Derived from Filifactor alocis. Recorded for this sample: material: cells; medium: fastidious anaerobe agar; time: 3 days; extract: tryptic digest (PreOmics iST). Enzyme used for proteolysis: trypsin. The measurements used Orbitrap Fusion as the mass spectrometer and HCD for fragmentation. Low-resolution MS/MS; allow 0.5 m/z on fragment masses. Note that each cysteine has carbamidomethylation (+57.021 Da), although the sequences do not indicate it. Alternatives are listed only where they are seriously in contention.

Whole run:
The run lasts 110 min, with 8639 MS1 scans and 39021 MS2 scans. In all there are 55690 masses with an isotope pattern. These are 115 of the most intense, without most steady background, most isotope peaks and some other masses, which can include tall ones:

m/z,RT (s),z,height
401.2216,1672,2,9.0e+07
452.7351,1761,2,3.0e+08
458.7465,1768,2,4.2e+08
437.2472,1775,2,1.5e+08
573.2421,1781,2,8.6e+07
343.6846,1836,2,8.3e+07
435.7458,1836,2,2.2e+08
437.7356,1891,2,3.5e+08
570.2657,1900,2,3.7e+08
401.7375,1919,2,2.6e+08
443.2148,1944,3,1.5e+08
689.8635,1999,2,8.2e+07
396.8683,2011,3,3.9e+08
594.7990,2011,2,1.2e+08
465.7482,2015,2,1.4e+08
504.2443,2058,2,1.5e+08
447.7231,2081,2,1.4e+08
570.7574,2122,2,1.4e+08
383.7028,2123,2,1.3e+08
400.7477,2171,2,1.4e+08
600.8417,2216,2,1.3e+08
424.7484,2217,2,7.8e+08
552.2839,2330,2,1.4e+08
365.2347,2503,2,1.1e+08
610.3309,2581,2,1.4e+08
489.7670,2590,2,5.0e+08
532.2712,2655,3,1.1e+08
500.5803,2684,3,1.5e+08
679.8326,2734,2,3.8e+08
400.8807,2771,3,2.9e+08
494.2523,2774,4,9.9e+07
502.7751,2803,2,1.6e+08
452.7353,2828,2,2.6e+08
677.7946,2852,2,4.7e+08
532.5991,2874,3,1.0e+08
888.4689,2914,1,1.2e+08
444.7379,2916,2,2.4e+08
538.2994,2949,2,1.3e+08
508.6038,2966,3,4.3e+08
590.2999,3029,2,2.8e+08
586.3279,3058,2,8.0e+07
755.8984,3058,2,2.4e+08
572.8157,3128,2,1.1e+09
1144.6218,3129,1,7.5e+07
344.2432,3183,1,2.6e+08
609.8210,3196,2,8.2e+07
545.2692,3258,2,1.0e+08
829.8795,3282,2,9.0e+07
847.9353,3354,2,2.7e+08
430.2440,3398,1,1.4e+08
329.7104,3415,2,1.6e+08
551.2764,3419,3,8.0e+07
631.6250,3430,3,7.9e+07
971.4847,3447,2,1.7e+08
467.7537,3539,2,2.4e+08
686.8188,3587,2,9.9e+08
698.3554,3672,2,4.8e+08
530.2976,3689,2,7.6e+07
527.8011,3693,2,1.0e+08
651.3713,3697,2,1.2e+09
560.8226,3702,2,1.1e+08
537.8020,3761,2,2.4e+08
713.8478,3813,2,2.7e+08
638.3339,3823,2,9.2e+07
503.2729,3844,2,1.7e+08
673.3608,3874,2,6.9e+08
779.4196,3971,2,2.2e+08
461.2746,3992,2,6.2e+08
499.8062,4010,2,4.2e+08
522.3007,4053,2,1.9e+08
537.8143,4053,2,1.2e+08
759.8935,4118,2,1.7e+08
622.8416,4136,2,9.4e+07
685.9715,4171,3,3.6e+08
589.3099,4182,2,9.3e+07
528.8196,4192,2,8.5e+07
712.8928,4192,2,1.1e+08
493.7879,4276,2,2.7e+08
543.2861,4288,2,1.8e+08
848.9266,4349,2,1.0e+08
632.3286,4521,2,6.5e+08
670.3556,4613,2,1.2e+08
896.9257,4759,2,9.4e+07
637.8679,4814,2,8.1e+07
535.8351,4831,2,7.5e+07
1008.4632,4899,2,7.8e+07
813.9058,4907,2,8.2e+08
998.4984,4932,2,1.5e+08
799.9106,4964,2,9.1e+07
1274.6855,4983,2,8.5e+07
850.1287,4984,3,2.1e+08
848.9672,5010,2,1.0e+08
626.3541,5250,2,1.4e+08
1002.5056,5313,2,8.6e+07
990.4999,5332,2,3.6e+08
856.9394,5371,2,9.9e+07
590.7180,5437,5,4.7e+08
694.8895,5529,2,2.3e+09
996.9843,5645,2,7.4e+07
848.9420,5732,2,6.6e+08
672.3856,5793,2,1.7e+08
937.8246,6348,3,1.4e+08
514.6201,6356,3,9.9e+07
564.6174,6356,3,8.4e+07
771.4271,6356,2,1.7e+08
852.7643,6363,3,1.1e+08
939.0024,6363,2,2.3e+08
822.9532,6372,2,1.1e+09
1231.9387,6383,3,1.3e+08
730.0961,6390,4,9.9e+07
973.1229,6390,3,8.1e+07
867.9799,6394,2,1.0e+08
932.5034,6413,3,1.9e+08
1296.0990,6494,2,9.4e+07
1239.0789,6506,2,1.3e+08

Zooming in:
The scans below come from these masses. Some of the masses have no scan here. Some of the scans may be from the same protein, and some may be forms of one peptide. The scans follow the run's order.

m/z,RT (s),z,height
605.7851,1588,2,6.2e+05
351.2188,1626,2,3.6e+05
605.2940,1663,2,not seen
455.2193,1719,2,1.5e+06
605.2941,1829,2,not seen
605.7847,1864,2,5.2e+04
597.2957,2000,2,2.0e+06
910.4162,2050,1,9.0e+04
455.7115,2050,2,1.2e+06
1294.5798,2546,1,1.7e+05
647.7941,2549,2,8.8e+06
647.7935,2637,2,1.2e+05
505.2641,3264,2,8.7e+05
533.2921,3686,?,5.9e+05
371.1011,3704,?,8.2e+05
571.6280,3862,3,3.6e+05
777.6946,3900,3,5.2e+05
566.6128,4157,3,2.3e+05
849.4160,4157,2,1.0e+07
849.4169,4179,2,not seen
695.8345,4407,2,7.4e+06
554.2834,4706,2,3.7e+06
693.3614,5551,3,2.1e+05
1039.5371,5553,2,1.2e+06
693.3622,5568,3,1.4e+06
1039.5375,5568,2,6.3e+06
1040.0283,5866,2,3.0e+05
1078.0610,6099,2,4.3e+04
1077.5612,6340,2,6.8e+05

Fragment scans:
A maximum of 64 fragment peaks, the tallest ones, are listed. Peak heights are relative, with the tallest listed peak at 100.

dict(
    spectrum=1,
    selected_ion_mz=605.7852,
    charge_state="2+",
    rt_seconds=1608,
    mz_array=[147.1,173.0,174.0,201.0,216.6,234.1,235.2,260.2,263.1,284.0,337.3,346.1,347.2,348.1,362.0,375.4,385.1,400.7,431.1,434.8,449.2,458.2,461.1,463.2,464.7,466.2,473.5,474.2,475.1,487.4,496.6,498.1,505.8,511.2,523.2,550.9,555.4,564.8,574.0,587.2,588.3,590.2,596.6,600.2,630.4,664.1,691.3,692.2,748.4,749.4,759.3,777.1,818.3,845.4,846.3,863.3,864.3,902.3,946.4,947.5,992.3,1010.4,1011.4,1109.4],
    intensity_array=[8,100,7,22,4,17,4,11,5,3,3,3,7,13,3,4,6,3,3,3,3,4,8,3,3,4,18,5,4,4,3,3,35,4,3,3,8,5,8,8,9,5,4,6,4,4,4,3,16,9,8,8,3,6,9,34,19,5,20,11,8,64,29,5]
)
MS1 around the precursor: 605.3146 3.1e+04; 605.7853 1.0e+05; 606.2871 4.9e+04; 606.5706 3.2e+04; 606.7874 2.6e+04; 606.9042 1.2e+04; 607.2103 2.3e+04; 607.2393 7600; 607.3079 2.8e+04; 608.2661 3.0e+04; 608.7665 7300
ID: TVM(ox)N(deam)GTENISK
Reliability: 99%
Source protein: Repeat protein (HMPREF0389_01703, E8RKA3)
Peaks accounted for: y1 = 147.1; y2 = 234.1; y3 = 347.2; y4 = 461.1; y5 = 590.2; y6 = 691.3; y6^2 = 346.1; y7 = 748.4; y8 = 863.3; y9 = 1010.4; y9^2 = 505.8; y10 = 1109.4; y10^2 = 555.4; b2 = 201.0; b3 = 348.1; b4 = 463.2; b8 = 864.3; y8-18 = 845.4; y9-18 = 992.3; a2 = 173.0; b8-18 or y8-17 = 846.3; y7 isotope = 749.4; y9 isotope = 1011.4

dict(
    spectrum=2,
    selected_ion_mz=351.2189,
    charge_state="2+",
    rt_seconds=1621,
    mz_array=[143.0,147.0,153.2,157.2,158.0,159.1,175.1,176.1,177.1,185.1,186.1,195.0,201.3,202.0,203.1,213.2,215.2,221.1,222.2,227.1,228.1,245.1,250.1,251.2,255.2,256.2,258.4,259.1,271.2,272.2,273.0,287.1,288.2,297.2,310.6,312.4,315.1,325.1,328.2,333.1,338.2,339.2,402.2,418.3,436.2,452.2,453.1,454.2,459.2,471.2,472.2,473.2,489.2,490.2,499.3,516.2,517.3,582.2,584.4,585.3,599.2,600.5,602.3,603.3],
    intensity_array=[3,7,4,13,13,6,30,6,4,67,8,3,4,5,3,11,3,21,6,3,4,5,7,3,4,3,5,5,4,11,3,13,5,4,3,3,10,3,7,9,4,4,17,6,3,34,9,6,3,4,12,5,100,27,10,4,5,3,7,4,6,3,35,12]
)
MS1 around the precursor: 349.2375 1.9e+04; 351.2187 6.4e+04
ID: VLSGGIR
Reliability: 80%
Source protein: Repeat protein (HMPREF0389_01703, E8RKA3), if the peptide is right
Peaks accounted for: y1 = 175.1; y4 = 402.2; y5 = 489.2; y6 = 602.3; b2 = 213.2; y1-18 = 157.2; y2-17 = 271.2; y3-17 = 328.2; y5-18 = 471.2; y5-17 = 472.2; y6-18 = 584.4; a2 = 185.1; a3 = 272.2; a6 = 499.3; y5-17 isotope = 473.2; y5 isotope = 490.2; y6 isotope = 603.3

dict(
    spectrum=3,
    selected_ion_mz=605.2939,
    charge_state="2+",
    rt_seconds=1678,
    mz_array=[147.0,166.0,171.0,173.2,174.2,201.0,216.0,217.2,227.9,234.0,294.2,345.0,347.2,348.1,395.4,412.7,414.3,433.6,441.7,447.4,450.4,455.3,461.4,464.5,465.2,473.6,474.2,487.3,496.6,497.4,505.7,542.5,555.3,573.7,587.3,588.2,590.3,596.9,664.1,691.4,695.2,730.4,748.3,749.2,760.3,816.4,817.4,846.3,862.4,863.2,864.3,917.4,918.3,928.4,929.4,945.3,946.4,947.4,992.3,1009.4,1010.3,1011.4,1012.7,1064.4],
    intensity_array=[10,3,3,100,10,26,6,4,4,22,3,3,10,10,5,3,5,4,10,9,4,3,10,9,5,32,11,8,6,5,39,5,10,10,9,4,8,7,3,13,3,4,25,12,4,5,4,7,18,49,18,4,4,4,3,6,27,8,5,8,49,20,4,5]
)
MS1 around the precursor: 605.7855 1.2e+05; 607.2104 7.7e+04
Relative to scan 1, this peptide measures about 0.98 Da lighter. Shared peaks include that scan's y1, y2, y3, y4, y5, y6, y7 and y9^2.
ID: TVM(ox)NGTENISK
Reliability: 99%
Source protein: Repeat protein (HMPREF0389_01703, E8RKA3)
Peaks accounted for: y1 = 147.0; y2 = 234.0; y3 = 347.2; y4 = 461.4; y5 = 590.3; y6 = 691.4; y7 = 748.3; y8 = 862.4; y9 = 1009.4; y9^2 = 505.7; b2 = 201.0; b3 = 348.1; b8 = 863.2; y2-18 = 216.0; y7-18 = 730.4; y9-17 = 992.3; b8-17 = 846.3; a2 = 173.2; b8 isotope = 864.3

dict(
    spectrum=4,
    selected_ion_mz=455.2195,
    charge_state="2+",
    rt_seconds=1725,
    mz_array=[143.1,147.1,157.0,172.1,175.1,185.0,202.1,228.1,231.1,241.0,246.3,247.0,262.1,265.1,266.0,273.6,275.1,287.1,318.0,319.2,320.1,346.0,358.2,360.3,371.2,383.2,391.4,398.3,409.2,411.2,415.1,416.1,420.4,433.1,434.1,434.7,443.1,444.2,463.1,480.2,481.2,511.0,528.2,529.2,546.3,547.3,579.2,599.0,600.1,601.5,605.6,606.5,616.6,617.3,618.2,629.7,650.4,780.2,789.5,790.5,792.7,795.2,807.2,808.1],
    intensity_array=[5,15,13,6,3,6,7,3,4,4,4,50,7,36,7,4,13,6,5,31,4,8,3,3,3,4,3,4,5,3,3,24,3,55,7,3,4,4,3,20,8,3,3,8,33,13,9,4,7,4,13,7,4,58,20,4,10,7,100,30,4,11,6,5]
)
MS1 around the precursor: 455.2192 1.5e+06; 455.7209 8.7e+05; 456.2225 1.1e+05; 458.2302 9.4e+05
ID: EYALNGDK
Reliability: 99%
Source protein: Repeat protein (HMPREF0389_01703, E8RKA3)
Peaks accounted for: y1 = 147.1; y2 = 262.1; y3 = 319.2; y4 = 433.1; y5 = 546.3; y6 = 617.3; y4-18 = 415.1; y4-17 = 416.1; y5-18 = 528.2; y5-17 = 529.2; b2-18 = 275.1; a2 = 265.1; y4 isotope = 434.1; y5 isotope = 547.3; y6 isotope = 618.2

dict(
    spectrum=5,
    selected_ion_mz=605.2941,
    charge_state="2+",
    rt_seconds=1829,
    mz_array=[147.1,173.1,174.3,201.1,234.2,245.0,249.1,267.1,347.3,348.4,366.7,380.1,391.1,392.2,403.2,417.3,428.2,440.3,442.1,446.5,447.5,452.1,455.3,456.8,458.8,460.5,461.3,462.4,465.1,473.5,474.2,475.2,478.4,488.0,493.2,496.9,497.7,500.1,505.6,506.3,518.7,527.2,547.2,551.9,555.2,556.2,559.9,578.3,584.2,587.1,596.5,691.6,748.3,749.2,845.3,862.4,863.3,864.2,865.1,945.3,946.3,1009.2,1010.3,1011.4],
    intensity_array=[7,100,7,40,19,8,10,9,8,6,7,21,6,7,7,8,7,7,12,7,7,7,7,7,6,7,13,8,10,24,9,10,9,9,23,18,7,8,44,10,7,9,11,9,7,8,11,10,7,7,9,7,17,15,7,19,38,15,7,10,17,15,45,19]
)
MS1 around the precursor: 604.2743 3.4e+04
Same precursor as scan 3, but 3 min later. Recurring here: that scan's y1, y2, y3, y4, y7, y8, y9 and y9^2.
ID: TVM(ox)NGTENISK
Reliability: 99%
Source protein: Repeat protein (HMPREF0389_01703, E8RKA3)
Peaks accounted for: y1 = 147.1; y2 = 234.2; y3 = 347.3; y4 = 461.3; y7 = 748.3; y8 = 862.4; y9 = 1009.2; y9^2 = 505.6; b2 = 201.1; b8 = 863.3; a2 = 173.1; precursor-18^2 = 596.5; b8 isotope = 864.2

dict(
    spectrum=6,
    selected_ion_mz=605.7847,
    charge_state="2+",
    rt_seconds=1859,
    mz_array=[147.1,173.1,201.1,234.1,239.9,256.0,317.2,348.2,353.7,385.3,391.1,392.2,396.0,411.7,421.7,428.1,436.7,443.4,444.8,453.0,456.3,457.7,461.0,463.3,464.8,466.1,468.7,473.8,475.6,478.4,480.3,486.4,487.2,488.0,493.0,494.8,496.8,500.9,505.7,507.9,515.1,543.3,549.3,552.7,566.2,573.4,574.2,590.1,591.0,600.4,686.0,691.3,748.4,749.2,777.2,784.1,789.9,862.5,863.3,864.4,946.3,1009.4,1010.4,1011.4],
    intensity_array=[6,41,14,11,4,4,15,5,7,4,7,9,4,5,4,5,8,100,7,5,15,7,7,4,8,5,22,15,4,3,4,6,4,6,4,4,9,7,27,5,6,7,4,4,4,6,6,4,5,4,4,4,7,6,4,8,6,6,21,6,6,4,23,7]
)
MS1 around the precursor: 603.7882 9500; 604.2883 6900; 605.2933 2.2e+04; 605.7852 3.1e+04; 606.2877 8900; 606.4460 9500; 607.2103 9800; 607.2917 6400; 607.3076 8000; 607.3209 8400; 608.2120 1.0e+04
The same precursor as scan 1, but 4 min later. Recurring here: scan 1's b3, y1, y2, y6, y7, y8, y9 and y9^2.
ID: TVM(ox)N(deam)GTENISK
Reliability: 98%
Source protein: Repeat protein (HMPREF0389_01703, E8RKA3)
Peaks accounted for: y1 = 147.1; y2 = 234.1; y6 = 691.3; y7 = 748.4; y8 = 863.3; y9 = 1010.4; y9^2 = 505.7; b2 = 201.1; b3 = 348.2; y9-18^2 = 496.8; a2 = 173.1; y9 isotope = 1011.4

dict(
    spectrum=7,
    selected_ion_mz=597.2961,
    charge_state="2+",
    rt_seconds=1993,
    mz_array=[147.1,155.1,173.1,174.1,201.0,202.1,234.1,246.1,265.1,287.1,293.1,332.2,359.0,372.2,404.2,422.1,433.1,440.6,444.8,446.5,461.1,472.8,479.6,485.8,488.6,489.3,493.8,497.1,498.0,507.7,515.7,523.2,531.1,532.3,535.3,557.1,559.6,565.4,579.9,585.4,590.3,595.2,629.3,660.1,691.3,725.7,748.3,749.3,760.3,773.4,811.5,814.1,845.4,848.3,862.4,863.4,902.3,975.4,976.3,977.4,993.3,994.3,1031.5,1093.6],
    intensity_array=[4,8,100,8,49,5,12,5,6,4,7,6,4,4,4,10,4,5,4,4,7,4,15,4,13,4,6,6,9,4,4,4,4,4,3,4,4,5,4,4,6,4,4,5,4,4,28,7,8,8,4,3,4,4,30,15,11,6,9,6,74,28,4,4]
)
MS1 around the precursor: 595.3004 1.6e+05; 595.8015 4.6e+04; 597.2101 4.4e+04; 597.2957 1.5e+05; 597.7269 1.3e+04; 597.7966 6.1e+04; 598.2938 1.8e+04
Relative to scan 3, this peptide measures about 16.00 Da lighter. Shared peaks include scan 3's b2, y1, y2, y4, y5, y6, y7 and y8. Moved by the same mass: that scan's b3 to 332.2, y9 to 993.3.
ID: TVMNGTENISK
Reliability: 99%
Source protein: Repeat protein (HMPREF0389_01703, E8RKA3)
Peaks accounted for: y1 = 147.1; y2 = 234.1; y4 = 461.1; y5 = 590.3; y6 = 691.3; y7 = 748.3; y8 = 862.4; y9 = 993.3; b2 = 201.0; b3 = 332.2; y8-17 = 845.4; y9-18 = 975.4; y9-17 = 976.3; a2 = 173.1; y7 isotope = 749.3; y8 isotope = 863.4; y9-17 isotope = 977.4; y9 isotope = 994.3

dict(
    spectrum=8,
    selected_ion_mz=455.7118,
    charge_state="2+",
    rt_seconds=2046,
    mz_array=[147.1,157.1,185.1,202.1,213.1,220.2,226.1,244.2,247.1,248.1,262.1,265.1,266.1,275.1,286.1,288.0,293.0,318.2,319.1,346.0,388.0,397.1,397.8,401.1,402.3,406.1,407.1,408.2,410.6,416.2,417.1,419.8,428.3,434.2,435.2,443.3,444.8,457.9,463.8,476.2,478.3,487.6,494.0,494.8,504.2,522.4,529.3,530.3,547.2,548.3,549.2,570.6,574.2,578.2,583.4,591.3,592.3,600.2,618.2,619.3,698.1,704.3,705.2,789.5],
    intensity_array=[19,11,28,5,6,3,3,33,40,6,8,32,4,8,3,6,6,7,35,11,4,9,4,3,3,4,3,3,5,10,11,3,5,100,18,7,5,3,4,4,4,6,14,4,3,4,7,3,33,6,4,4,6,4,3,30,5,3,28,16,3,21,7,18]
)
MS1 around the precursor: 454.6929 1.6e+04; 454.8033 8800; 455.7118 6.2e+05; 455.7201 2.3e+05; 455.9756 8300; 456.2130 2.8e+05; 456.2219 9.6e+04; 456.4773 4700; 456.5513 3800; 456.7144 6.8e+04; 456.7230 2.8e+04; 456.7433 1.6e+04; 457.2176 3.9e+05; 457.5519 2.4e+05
Relative to scan 4, the neutral mass is about 0.98 Da heavier. Recurring here: scan 4's y1, y2 and y3.
ID: EYALN(deam)GDK
Reliability: 99%
Source protein: Repeat protein (HMPREF0389_01703, E8RKA3)
Peaks accounted for: y1 = 147.1; y2 = 262.1; y3 = 319.1; y4 = 434.2; y5 = 547.2; y6 = 618.2; y4-18 = 416.2; y4-17 = 417.1; y5-18 = 529.3; y6-18 = 600.2; b2-18 = 275.1; b3-18 = 346.0; b5-18 = 574.2; a2 = 265.1; y4 isotope = 435.2; y5 isotope = 548.3

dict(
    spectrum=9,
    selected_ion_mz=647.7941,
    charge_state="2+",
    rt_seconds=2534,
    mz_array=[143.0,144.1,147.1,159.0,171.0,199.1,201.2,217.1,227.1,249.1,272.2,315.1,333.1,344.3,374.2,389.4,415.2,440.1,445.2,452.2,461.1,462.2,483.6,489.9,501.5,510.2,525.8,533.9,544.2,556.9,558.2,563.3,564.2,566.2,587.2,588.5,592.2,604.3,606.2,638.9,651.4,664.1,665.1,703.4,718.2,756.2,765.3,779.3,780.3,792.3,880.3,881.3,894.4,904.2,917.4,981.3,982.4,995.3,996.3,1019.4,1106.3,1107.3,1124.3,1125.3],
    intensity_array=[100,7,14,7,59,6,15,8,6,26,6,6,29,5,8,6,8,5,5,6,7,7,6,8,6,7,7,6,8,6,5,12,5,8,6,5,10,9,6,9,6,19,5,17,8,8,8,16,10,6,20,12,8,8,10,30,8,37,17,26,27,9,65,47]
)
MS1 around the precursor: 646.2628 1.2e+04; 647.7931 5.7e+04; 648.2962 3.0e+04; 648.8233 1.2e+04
ID: AVEDTDTTEWK
Reliability: 99%
Source protein: Repeat protein (HMPREF0389_01703, E8RKA3)
Peaks accounted for: y1 = 147.1; y2 = 333.1; y3 = 462.2; y4 = 563.3; y5 = 664.1; y6 = 779.3; y7 = 880.3; y8 = 995.3; y9 = 1124.3; b2 = 171.0; b4 = 415.2; y2-18 = 315.1; y3-17 = 445.2; y9-18 = 1106.3; a2 = 143.0; a3 = 272.2; precursor-18^2 = 638.9; imm. W = 159.0; y4 isotope = 564.2; y5 isotope = 665.1; y6 isotope = 780.3; y7 isotope = 881.3; y8 isotope = 996.3; y9-18 isotope = 1107.3; y9 isotope = 1125.3

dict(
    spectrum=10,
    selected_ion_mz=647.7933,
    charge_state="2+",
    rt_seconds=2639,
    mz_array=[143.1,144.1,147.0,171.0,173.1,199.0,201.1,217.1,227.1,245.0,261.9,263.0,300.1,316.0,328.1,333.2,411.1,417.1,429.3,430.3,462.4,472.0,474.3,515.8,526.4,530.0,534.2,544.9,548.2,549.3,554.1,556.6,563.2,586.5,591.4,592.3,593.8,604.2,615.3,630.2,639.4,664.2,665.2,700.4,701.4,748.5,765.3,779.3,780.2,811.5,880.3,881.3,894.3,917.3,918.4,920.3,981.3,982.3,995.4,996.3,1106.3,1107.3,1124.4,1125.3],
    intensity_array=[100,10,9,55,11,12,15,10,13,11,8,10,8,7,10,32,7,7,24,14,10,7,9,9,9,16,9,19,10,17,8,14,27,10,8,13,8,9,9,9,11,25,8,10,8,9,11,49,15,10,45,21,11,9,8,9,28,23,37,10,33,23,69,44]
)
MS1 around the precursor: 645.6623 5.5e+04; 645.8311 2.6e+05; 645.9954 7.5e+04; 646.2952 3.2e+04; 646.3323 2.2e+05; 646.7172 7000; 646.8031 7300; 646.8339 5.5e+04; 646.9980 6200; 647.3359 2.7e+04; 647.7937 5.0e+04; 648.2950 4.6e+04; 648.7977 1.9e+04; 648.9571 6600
Same precursor as scan 9, but 2 min later. Shared peaks include scan 9's y1, y2, y4, y5, y6, y7, y8 and y9.
ID: AVEDTDTTEWK
Reliability: 99%
Source protein: Repeat protein (HMPREF0389_01703, E8RKA3)
Peaks accounted for: y1 = 147.0; y2 = 333.2; y4 = 563.2; y5 = 664.2; y6 = 779.3; y7 = 880.3; y8 = 995.4; y9 = 1124.4; b2 = 171.0; b3 = 300.1; y2-17 = 316.0; a2 = 143.1; y5 isotope = 665.2; y6 isotope = 780.2; y7 isotope = 881.3; y8 isotope = 996.3; y9 isotope = 1125.3

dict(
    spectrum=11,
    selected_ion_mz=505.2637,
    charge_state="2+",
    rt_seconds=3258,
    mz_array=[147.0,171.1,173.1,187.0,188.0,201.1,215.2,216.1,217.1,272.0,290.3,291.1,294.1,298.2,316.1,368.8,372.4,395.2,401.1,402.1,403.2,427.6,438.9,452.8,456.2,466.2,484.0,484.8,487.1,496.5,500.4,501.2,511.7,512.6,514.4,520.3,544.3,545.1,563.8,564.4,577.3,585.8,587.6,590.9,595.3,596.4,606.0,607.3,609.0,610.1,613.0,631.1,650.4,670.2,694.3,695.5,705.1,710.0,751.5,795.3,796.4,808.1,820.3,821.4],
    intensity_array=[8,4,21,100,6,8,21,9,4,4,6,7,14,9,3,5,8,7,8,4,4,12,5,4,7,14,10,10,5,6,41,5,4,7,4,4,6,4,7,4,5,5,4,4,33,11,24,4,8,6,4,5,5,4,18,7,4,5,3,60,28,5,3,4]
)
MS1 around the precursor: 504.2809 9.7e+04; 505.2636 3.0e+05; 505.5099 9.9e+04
ID: DVTVEATFK
Reliability: 99%
Source protein: Repeat protein (HMPREF0389_01703, E8RKA3)
Peaks accounted for: y1 = 147.0; y2 = 294.1; y3 = 395.2; y4 = 466.2; y5 = 595.3; y6 = 694.3; y7 = 795.3; b2 = 215.2; b3 = 316.1; b5 = 544.3; y5-18 = 577.3; a2 = 187.0; b3-18 or y5^2 = 298.2; y5 isotope = 596.4; y6 isotope = 695.5; y7 isotope = 796.4

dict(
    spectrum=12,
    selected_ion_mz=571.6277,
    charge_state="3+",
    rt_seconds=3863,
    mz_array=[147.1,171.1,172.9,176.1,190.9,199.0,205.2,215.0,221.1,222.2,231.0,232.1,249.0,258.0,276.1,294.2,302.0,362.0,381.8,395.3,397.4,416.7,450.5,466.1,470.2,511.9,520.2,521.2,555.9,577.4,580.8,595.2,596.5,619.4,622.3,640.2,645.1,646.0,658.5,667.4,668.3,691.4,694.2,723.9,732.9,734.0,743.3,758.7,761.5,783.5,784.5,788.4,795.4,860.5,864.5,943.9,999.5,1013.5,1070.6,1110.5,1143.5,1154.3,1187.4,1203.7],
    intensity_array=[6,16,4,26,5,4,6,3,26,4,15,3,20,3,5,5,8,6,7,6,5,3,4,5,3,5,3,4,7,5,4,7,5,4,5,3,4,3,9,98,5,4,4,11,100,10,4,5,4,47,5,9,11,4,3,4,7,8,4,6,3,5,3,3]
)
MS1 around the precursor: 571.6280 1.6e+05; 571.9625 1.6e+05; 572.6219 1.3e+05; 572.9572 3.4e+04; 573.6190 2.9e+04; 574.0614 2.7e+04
Relative to scan 11, this peptide measures about 703.35 Da heavier. Shared peaks include that scan's y1, y2, y3, y5 and y7.
ID: FTMPARDVTVEATFK
Reliability: 99%
Source protein: Repeat protein (HMPREF0389_01703, E8RKA3)
Peaks accounted for: y1 = 147.1; y2 = 294.2; y3 = 395.3; y5 = 595.2; y7 = 795.4; y12^2 = 667.4; y13^2 = 732.9; y14^2 = 783.5; b2 = 249.0; y12-18^2 = 658.5; y13-18^2 = 723.9; b2-18 = 231.0; a2 = 221.1; a5 = 520.2

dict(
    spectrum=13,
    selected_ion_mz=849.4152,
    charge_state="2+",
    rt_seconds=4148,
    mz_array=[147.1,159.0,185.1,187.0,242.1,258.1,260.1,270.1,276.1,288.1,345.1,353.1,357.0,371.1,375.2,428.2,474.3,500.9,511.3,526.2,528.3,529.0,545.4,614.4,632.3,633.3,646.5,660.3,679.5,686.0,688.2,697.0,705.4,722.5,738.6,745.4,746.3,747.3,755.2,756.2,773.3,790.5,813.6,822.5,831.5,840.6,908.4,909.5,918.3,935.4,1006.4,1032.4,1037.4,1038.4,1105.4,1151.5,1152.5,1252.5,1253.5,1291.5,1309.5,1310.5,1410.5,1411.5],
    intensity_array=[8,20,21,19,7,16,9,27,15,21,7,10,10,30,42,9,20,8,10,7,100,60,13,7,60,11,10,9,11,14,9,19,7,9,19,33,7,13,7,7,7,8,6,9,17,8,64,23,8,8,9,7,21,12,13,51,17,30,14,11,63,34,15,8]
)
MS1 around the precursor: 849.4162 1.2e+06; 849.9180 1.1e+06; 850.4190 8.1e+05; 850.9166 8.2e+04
ID: N(deam)ATTGTNEYISAVVEK
Reliability: 99%
Source protein: Repeat protein (HMPREF0389_01703, E8RKA3)
Peaks accounted for: y1 = 147.1; y2 = 276.1; y3 = 375.2; y4 = 474.3; y5 = 545.4; y6 = 632.3; y7 = 745.4; y8 = 908.4; y9 = 1037.4; y10 = 1151.5; y11 = 1252.5; y12 = 1309.5; y13 = 1410.5; b2 = 187.0; b3 = 288.1; b8 = 790.5; y2-18 = 258.1; y5-17 = 528.3; y6-18 = 614.4; y12-18 = 1291.5; y14-18^2 = 747.3; b3-18 = 270.1; b4-18 = 371.1; b5-18 = 428.2; b8-17 = 773.3; b9-18 = 935.4; a2 = 159.0; a3 = 260.1; precursor-18^2 = 840.6; y6 isotope = 633.3; y7 isotope = 746.3; y8 isotope = 909.5; y9 isotope = 1038.4; y10 isotope = 1152.5; y11 isotope = 1253.5; y12 isotope = 1310.5; y13 isotope = 1411.5

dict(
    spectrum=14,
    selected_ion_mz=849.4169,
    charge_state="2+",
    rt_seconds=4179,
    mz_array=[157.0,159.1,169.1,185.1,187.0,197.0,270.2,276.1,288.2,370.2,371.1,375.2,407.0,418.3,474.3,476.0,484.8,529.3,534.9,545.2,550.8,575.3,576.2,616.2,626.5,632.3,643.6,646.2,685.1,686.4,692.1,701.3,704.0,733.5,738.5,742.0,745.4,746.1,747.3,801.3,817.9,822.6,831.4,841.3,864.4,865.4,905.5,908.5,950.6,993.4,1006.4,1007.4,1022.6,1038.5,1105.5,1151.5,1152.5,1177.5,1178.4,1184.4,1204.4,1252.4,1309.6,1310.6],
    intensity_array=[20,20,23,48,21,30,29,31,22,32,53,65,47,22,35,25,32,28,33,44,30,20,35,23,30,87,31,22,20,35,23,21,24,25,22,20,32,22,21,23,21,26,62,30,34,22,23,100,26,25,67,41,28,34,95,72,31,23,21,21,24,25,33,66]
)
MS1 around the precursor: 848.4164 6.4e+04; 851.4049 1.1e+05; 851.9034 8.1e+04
Same precursor as scan 13. Shared peaks include that scan's y3, y4, y5, y6, y7, y8, y10 and y12.
ID: N(deam)ATTGTNEYISAVVEK
Reliability: 85%
Source protein: Repeat protein (HMPREF0389_01703, E8RKA3)
Peaks accounted for: y2 = 276.1; y3 = 375.2; y4 = 474.3; y5 = 545.2; y6 = 632.3; y7 = 745.4; y8 = 908.5; y10 = 1151.5; y10^2 = 576.2; y12 = 1309.6; b2 = 187.0; b3 = 288.2; y12-18^2 = 646.2; b2-18 = 169.1; b3-18 = 270.2; b4-18 = 371.1; b6-18 = 529.3; a2 = 159.1; precursor-17^2 = 841.3; y10 isotope = 1152.5

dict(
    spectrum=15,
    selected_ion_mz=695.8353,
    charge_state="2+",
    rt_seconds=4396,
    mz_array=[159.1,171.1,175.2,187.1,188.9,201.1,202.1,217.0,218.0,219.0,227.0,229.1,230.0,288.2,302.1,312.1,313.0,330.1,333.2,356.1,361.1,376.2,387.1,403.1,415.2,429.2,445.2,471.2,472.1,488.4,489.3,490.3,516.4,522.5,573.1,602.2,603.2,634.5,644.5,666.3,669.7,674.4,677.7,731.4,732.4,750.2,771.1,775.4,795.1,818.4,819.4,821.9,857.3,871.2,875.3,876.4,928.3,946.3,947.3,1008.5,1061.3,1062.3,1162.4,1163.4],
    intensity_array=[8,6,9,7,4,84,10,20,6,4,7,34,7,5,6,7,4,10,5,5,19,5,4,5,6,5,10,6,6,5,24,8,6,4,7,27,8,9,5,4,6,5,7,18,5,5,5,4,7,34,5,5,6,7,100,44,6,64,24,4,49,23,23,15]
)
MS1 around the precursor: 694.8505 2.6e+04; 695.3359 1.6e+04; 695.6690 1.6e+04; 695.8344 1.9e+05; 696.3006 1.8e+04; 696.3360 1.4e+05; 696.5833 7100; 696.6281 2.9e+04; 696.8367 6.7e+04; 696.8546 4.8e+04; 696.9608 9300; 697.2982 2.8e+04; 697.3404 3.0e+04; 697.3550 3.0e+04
ID: DLTDAGSEIQWR
Reliability: 99%
Source protein: Repeat protein (HMPREF0389_01703, E8RKA3)
Peaks accounted for: y1 = 175.2; y2 = 361.1; y3 = 489.3; y4 = 602.2; y5 = 731.4; y6 = 818.4; y7 = 875.3; y8 = 946.3; y9 = 1061.3; y10 = 1162.4; b2 = 229.1; b3 = 330.1; b4 = 445.2; y3-18 = 471.2; y3-17 = 472.1; y7-18 = 857.3; y8-18 = 928.3; b3-18 = 312.1; b8-18 = 771.1; a2 = 201.1; a3 = 302.1; imm. W = 159.1; y3 isotope = 490.3; y4 isotope = 603.2; y5 isotope = 732.4; y6 isotope = 819.4; y7 isotope = 876.4; y8 isotope = 947.3; y9 isotope = 1062.3; y10 isotope = 1163.4

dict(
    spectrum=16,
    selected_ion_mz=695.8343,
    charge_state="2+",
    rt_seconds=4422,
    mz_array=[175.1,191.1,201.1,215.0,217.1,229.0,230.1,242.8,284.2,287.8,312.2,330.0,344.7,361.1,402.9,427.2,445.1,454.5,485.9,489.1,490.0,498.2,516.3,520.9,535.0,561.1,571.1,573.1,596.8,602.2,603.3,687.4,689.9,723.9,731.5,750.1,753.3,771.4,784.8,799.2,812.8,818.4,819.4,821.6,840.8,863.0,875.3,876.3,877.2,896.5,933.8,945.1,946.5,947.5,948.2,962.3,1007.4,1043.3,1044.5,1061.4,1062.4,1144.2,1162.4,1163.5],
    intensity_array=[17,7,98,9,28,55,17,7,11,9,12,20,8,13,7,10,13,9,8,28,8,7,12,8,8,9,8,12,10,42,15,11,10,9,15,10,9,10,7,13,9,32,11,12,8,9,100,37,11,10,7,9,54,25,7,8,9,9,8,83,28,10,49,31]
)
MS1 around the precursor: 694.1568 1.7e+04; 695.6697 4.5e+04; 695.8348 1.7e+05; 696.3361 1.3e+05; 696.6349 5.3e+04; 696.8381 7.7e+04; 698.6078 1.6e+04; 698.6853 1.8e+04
Same precursor as scan 15 and at about the same time. The peaks in common include that scan's y2, y3, y4, y6, y7, y8, y9 and y10.
ID: DLTDAGSEIQWR
Reliability: 99%
Source protein: Repeat protein (HMPREF0389_01703, E8RKA3)
Peaks accounted for: y1 = 175.1; y2 = 361.1; y3 = 489.1; y4 = 602.2; y6 = 818.4; y7 = 875.3; y8 = 946.5; y9 = 1061.4; y10 = 1162.4; b2 = 229.0; b3 = 330.0; b4 = 445.1; b6 = 573.1; b4-18 = 427.2; b5-18 = 498.2; a2 = 201.1; y3 isotope = 490.0; y4 isotope = 603.3; y6 isotope = 819.4; y7 isotope = 876.3; y8 isotope = 947.5; y9 isotope = 1062.4; y10 isotope = 1163.5

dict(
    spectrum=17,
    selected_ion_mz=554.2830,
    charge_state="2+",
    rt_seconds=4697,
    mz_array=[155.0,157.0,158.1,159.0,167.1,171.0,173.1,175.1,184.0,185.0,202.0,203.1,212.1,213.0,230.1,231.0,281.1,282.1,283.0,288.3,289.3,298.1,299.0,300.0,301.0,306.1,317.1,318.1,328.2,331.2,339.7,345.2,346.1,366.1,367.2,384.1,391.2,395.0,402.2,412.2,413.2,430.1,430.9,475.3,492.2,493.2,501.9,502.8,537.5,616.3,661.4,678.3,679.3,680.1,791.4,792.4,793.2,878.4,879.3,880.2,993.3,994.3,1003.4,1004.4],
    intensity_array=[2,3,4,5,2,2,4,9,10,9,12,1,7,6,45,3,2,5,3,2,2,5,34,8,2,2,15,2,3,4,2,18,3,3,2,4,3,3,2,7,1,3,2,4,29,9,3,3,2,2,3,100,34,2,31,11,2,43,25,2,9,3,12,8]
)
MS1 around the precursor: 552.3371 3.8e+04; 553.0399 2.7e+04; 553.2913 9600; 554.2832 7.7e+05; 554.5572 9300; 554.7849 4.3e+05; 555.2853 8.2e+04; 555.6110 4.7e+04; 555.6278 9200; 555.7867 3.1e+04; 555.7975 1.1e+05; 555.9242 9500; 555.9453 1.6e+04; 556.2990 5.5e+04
ID: NDSIWFGIR
Reliability: 99%
Source protein: Repeat protein (HMPREF0389_01703, E8RKA3)
Peaks accounted for: y1 = 175.1; y3 = 345.2; y4 = 492.2; y5 = 678.3; y5^2 = 339.7; y6 = 791.4; y7 = 878.4; y8 = 993.3; b2 = 230.1; b3 = 317.1; b4 = 430.1; y1-18 = 157.0; y1-17 = 158.1; y3-17 = 328.2; y4-17 = 475.3; y5-17 = 661.4; b2-18 = 212.1; b3-18 = 299.0; b4-18 = 412.2; a2 = 202.0; imm. W = 159.0; b4-18 isotope = 413.2; y4 isotope = 493.2; y5 isotope = 679.3; y6 isotope = 792.4; y7 isotope = 879.3; y8 isotope = 994.3

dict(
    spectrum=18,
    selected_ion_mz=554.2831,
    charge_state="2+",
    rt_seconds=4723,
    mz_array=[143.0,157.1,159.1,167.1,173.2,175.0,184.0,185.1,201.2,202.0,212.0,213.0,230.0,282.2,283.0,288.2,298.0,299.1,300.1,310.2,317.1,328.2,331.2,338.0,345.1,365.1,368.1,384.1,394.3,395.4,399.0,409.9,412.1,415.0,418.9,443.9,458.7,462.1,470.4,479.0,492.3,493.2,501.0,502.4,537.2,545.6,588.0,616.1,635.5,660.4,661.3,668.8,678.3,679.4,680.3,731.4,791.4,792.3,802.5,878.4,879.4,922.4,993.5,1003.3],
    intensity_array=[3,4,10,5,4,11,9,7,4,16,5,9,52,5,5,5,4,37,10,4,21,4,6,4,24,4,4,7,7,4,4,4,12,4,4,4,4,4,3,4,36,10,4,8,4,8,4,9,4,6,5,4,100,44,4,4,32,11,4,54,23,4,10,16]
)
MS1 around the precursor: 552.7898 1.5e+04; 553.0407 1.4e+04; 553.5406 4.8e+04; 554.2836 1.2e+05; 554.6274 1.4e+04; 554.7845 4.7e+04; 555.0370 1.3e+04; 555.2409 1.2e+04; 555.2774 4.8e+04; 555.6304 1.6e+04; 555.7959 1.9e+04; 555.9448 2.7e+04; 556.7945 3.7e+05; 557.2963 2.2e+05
The same precursor as scan 17 and at about the same time. The peaks in common include that scan's b3, y1, y3, y4, y5, y6, y7 and y8.
ID: NDSIWFGIR
Reliability: 99%
Source protein: Repeat protein (HMPREF0389_01703, E8RKA3)
Peaks accounted for: y1 = 175.0; y2 = 288.2; y3 = 345.1; y4 = 492.3; y5 = 678.3; y6 = 791.4; y7 = 878.4; y8 = 993.5; b2 = 230.0; b3 = 317.1; b5 = 616.1; y1-18 = 157.1; y3-17 = 328.2; b2-18 = 212.0; b2-17 = 213.0; b3-18 = 299.1; b4-18 = 412.1; a2 = 202.0; imm. W = 159.1; y4 isotope = 493.2; y5 isotope = 679.4; y6 isotope = 792.3; y7 isotope = 879.4

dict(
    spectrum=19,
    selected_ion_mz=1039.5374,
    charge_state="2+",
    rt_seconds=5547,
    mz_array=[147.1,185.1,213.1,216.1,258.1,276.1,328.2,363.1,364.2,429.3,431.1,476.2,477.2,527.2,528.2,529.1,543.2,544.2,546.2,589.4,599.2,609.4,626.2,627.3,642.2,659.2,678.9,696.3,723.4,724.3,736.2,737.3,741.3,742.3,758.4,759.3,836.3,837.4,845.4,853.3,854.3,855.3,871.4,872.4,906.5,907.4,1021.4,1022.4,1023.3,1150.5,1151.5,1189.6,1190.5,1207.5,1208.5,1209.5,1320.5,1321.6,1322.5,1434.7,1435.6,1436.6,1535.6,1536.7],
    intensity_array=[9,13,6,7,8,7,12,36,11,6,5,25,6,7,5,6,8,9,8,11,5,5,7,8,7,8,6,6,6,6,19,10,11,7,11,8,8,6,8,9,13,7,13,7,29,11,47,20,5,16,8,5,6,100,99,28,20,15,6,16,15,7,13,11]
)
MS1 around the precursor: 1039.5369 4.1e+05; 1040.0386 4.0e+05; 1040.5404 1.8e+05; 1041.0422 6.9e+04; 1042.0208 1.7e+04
ID: VLDTNTNIGEDGLFLLSEK
Reliability: 99%
Source protein: Repeat protein (HMPREF0389_01703, E8RKA3)
Peaks accounted for: y1 = 147.1; y2 = 276.1; y3 = 363.1; y4 = 476.2; y5 = 589.4; y6 = 736.2; y8 = 906.5; y9 = 1021.4; y10 = 1150.5; y11 = 1207.5; y12 = 1320.5; y13 = 1434.7; y14 = 1535.6; b2 = 213.1; b3 = 328.2; b4 = 429.3; b5 = 543.2; b7 = 758.4; b8 = 871.4; y2-18 = 258.1; y11-18 = 1189.6; y11-17 = 1190.5; b6-18 = 626.2; b6-17 = 627.3; b7-17 = 741.3; b8-18 = 853.3; b8-17 = 854.3; a2 = 185.1; y3 isotope = 364.2; y4 isotope = 477.2; y6 isotope = 737.3; b7-17 isotope = 742.3; b8-17 isotope = 855.3; b8 isotope = 872.4; y8 isotope = 907.4; y9 isotope = 1022.4; y10 isotope = 1151.5; y12 isotope = 1321.6; y13 isotope = 1435.6; y14 isotope = 1536.7

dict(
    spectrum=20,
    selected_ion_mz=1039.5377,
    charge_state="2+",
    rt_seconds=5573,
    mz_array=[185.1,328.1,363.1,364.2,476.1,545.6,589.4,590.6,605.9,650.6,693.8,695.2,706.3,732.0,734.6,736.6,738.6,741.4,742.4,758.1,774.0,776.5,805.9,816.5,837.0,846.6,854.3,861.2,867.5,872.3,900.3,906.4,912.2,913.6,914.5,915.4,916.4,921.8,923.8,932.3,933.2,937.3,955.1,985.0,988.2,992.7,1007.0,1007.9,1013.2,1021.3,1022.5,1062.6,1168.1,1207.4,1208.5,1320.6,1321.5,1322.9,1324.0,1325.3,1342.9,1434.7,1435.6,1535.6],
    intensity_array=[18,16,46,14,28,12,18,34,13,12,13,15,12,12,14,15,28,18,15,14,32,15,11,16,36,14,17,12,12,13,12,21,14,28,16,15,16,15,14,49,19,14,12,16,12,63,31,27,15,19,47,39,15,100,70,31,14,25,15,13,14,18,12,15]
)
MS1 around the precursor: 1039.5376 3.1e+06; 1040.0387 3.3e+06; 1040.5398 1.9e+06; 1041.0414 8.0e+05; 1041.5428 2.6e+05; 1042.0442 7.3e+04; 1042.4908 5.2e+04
The same precursor as scan 19 and at about the same time. Recurring here: that scan's y5, y6, y8, y9, y11, y12, y13 and y14.
ID: VLDTNTNIGEDGLFLLSEK
Reliability: 99%
Source protein: Repeat protein (HMPREF0389_01703, E8RKA3)
Peaks accounted for: y3 = 363.1; y4 = 476.1; y5 = 589.4; y6 = 736.6; y8 = 906.4; y9 = 1021.3; y11 = 1207.4; y12 = 1320.6; y13 = 1434.7; y14 = 1535.6; b3 = 328.1; b7 = 758.1; b7-17 = 741.4; b8-17 = 854.3; a2 = 185.1; y3 isotope = 364.2; y11 isotope = 1208.5; y12 isotope = 1321.5; y13 isotope = 1435.6

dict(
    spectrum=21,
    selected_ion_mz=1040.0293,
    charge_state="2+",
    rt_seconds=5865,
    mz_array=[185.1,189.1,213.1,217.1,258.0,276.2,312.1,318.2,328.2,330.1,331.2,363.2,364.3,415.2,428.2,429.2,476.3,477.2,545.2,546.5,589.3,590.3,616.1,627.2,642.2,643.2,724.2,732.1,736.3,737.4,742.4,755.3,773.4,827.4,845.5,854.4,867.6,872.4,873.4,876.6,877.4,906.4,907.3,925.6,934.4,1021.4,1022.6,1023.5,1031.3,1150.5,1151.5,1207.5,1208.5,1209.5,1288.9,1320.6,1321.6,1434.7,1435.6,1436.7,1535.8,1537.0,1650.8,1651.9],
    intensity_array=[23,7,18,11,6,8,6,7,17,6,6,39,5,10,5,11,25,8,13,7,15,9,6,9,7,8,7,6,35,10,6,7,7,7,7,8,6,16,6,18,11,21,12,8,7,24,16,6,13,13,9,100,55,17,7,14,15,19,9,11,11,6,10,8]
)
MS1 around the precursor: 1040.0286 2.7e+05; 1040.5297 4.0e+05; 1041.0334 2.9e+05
Compared with scan 20, the neutral mass is about 0.98 Da heavier. Recurring here: that scan's y5, y6, y8, y9, y11, y12, y13 and y14.
ID: VLDTN(deam)TNIGEDGLFLLSEK
Reliability: 80%
Alternative assignments: VLDTNTN(deam)IGEDGLFLLSEK, probability 15%
Source protein: Repeat protein (HMPREF0389_01703, E8RKA3)
Peaks accounted for (best match): y2 = 276.2; y3 = 363.2; y4 = 476.3; y5 = 589.3; y6 = 736.3; y8 = 906.4; y9 = 1021.4; y10 = 1150.5; y11 = 1207.5; y12 = 1320.6; y13 = 1434.7; y14 = 1535.8; y15 = 1650.8; y16^2 = 876.6; y17^2 = 934.4; b2 = 213.1; b3 = 328.2; b4 = 429.2; b8 = 872.4; y2-18 = 258.0; b6-18 = 627.2; b7-17 = 742.4; b8-18 = 854.4; a2 = 185.1; y3 isotope = 364.3; y4 isotope = 477.2; y6 isotope = 737.4; b8 isotope = 873.4; y8 isotope = 907.3; y9 isotope = 1022.6; y10 isotope = 1151.5; y11 isotope = 1208.5; y12 isotope = 1321.6; y13 isotope = 1435.6; y15 isotope = 1651.9

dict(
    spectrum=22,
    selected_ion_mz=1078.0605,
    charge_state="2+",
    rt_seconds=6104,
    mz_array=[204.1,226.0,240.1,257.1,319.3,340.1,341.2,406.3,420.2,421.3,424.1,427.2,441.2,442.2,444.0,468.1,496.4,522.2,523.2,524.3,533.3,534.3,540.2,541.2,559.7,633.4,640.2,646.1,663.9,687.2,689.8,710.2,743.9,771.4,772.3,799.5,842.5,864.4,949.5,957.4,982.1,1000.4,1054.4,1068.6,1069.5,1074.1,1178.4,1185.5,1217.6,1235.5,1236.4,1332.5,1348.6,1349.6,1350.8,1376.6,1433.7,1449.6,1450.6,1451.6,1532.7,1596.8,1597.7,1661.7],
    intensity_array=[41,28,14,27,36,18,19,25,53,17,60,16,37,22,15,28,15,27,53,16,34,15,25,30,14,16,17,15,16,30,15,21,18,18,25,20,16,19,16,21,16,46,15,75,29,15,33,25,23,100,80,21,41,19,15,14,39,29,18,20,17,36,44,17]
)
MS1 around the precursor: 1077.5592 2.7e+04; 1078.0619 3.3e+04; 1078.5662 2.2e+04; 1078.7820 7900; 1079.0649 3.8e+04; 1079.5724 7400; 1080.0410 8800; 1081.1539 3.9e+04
ID: QQTTVFTIGSNIMTVITDGK with an M+1 precursor
Reliability: 99%
Source protein: Repeat protein (HMPREF0389_01703, E8RKA3)
Peaks accounted for: y2 = 204.1; y3 = 319.3; y4 = 420.2; y5 = 533.3; y8 = 864.4; y11 = 1178.4; y12 = 1235.5; y13 = 1348.6; y14 = 1449.6; y15 = 1596.8; y18^2 = 949.5; b2 = 257.1; y12-18 = 1217.6; b2-17 = 240.1; b3-18 = 340.1; b3-17 = 341.2; b4-18 = 441.2; b5-18 = 540.2; b5-17 = 541.2; b6-18 = 687.2; precursor-18^2 = 1068.6; y4 isotope = 421.3; y5 isotope = 534.3; y12 isotope = 1236.4; y13 isotope = 1349.6; y14 isotope = 1450.6; y15 isotope = 1597.7

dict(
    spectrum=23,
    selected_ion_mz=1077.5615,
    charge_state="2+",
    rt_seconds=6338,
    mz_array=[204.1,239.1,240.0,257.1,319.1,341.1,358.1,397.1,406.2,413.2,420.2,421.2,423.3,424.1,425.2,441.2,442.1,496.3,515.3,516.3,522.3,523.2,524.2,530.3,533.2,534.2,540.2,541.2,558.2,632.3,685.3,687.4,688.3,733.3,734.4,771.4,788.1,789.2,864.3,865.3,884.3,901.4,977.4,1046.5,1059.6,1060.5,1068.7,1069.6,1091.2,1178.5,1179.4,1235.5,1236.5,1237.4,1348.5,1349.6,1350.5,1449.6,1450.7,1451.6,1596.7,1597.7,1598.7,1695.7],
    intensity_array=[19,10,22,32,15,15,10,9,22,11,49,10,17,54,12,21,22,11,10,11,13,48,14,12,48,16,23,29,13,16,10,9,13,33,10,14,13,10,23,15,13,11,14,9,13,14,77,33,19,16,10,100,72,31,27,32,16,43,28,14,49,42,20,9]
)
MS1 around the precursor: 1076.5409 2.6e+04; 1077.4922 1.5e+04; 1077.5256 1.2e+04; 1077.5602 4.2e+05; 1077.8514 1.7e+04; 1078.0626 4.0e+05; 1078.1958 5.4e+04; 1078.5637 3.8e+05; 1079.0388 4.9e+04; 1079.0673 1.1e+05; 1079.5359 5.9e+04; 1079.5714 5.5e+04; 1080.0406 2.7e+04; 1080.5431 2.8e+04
ID: QQTTVFTIGSNIMTVITDGK
Reliability: 99%
Source protein: Repeat protein (HMPREF0389_01703, E8RKA3)
Peaks accounted for: y2 = 204.1; y3 = 319.1; y4 = 420.2; y5 = 533.2; y6 = 632.3; y7 = 733.3; y8 = 864.3; y9 = 977.4; y11 = 1178.5; y12 = 1235.5; y13 = 1348.5; y14 = 1449.6; y15 = 1596.7; y16 = 1695.7; b2 = 257.1; b3 = 358.1; b5 = 558.2; y5-18 = 515.3; y5-17 = 516.3; b2-18 = 239.1; b2-17 = 240.0; b3-17 = 341.1; b4-18 = 441.2; b4-17 = 442.1; b5-18 = 540.2; b5-17 = 541.2; b6-18 = 687.4; b6-17 = 688.3; b8-18 = 901.4; b10-17 = 1046.5; a5 = 530.3; precursor-18^2 = 1068.7; y4 isotope = 421.2; y5 isotope = 534.2; y7 isotope = 734.4; y8 isotope = 865.3; y11 isotope = 1179.4; y12 isotope = 1236.5; y14 isotope = 1450.7; y15 isotope = 1597.7

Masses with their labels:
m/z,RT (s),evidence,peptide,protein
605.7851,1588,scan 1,TVM(ox)N(deam)GTENISK,Repeat protein (E8RKA3)
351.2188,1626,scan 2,VLSGGIR (uncertain),"Repeat protein (E8RKA3), if the peptide is right"
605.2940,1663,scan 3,TVM(ox)NGTENISK,Repeat protein (E8RKA3)
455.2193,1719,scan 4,EYALNGDK,Repeat protein (E8RKA3)
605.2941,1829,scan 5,TVM(ox)NGTENISK,Repeat protein (E8RKA3)
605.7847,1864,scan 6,TVM(ox)N(deam)GTENISK,Repeat protein (E8RKA3)
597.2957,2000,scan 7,TVMNGTENISK,Repeat protein (E8RKA3)
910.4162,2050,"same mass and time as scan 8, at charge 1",EYALN(deam)GDK,Repeat protein (E8RKA3)
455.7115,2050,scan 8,EYALN(deam)GDK,Repeat protein (E8RKA3)
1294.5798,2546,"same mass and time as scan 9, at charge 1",AVEDTDTTEWK,Repeat protein (E8RKA3)
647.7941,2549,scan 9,AVEDTDTTEWK,Repeat protein (E8RKA3)
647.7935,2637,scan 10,AVEDTDTTEWK,Repeat protein (E8RKA3)
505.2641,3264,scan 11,DVTVEATFK,Repeat protein (E8RKA3)
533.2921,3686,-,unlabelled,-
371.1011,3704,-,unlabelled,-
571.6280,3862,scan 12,FTMPARDVTVEATFK,Repeat protein (E8RKA3)
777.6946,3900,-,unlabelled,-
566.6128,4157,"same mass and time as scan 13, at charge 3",N(deam)ATTGTNEYISAVVEK,Repeat protein (E8RKA3)
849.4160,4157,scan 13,N(deam)ATTGTNEYISAVVEK,Repeat protein (E8RKA3)
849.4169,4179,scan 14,N(deam)ATTGTNEYISAVVEK,Repeat protein (E8RKA3)
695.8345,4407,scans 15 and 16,DLTDAGSEIQWR,Repeat protein (E8RKA3)
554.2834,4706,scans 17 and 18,NDSIWFGIR,Repeat protein (E8RKA3)
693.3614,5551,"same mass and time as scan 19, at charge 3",VLDTNTNIGEDGLFLLSEK,Repeat protein (E8RKA3)
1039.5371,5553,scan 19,VLDTNTNIGEDGLFLLSEK,Repeat protein (E8RKA3)
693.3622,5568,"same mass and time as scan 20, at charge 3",VLDTNTNIGEDGLFLLSEK,Repeat protein (E8RKA3)
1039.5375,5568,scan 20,VLDTNTNIGEDGLFLLSEK,Repeat protein (E8RKA3)
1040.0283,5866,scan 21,VLDTN(deam)TNIGEDGLFLLSEK (site uncertain),Repeat protein (E8RKA3)
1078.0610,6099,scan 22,QQTTVFTIGSNIMTVITDGK with an M+1 precursor,Repeat protein (E8RKA3)
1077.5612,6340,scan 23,QQTTVFTIGSNIMTVITDGK,Repeat protein (E8RKA3)

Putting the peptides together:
- Scans 1, 3, 4, 5, 6, 7, 8, 9, 10, 11, 12, 13, 14, 15, 16, 17, 18, 19, 20, 21, 22 and 23: 10 peptides of Repeat protein (HMPREF0389_01703, E8RKA3). These scans cover residues 45-64, 67-97, 171-178, 274-284, 318-333, 901-915 and 948-967 of its 1083 residues. Scan 2 may belong here too.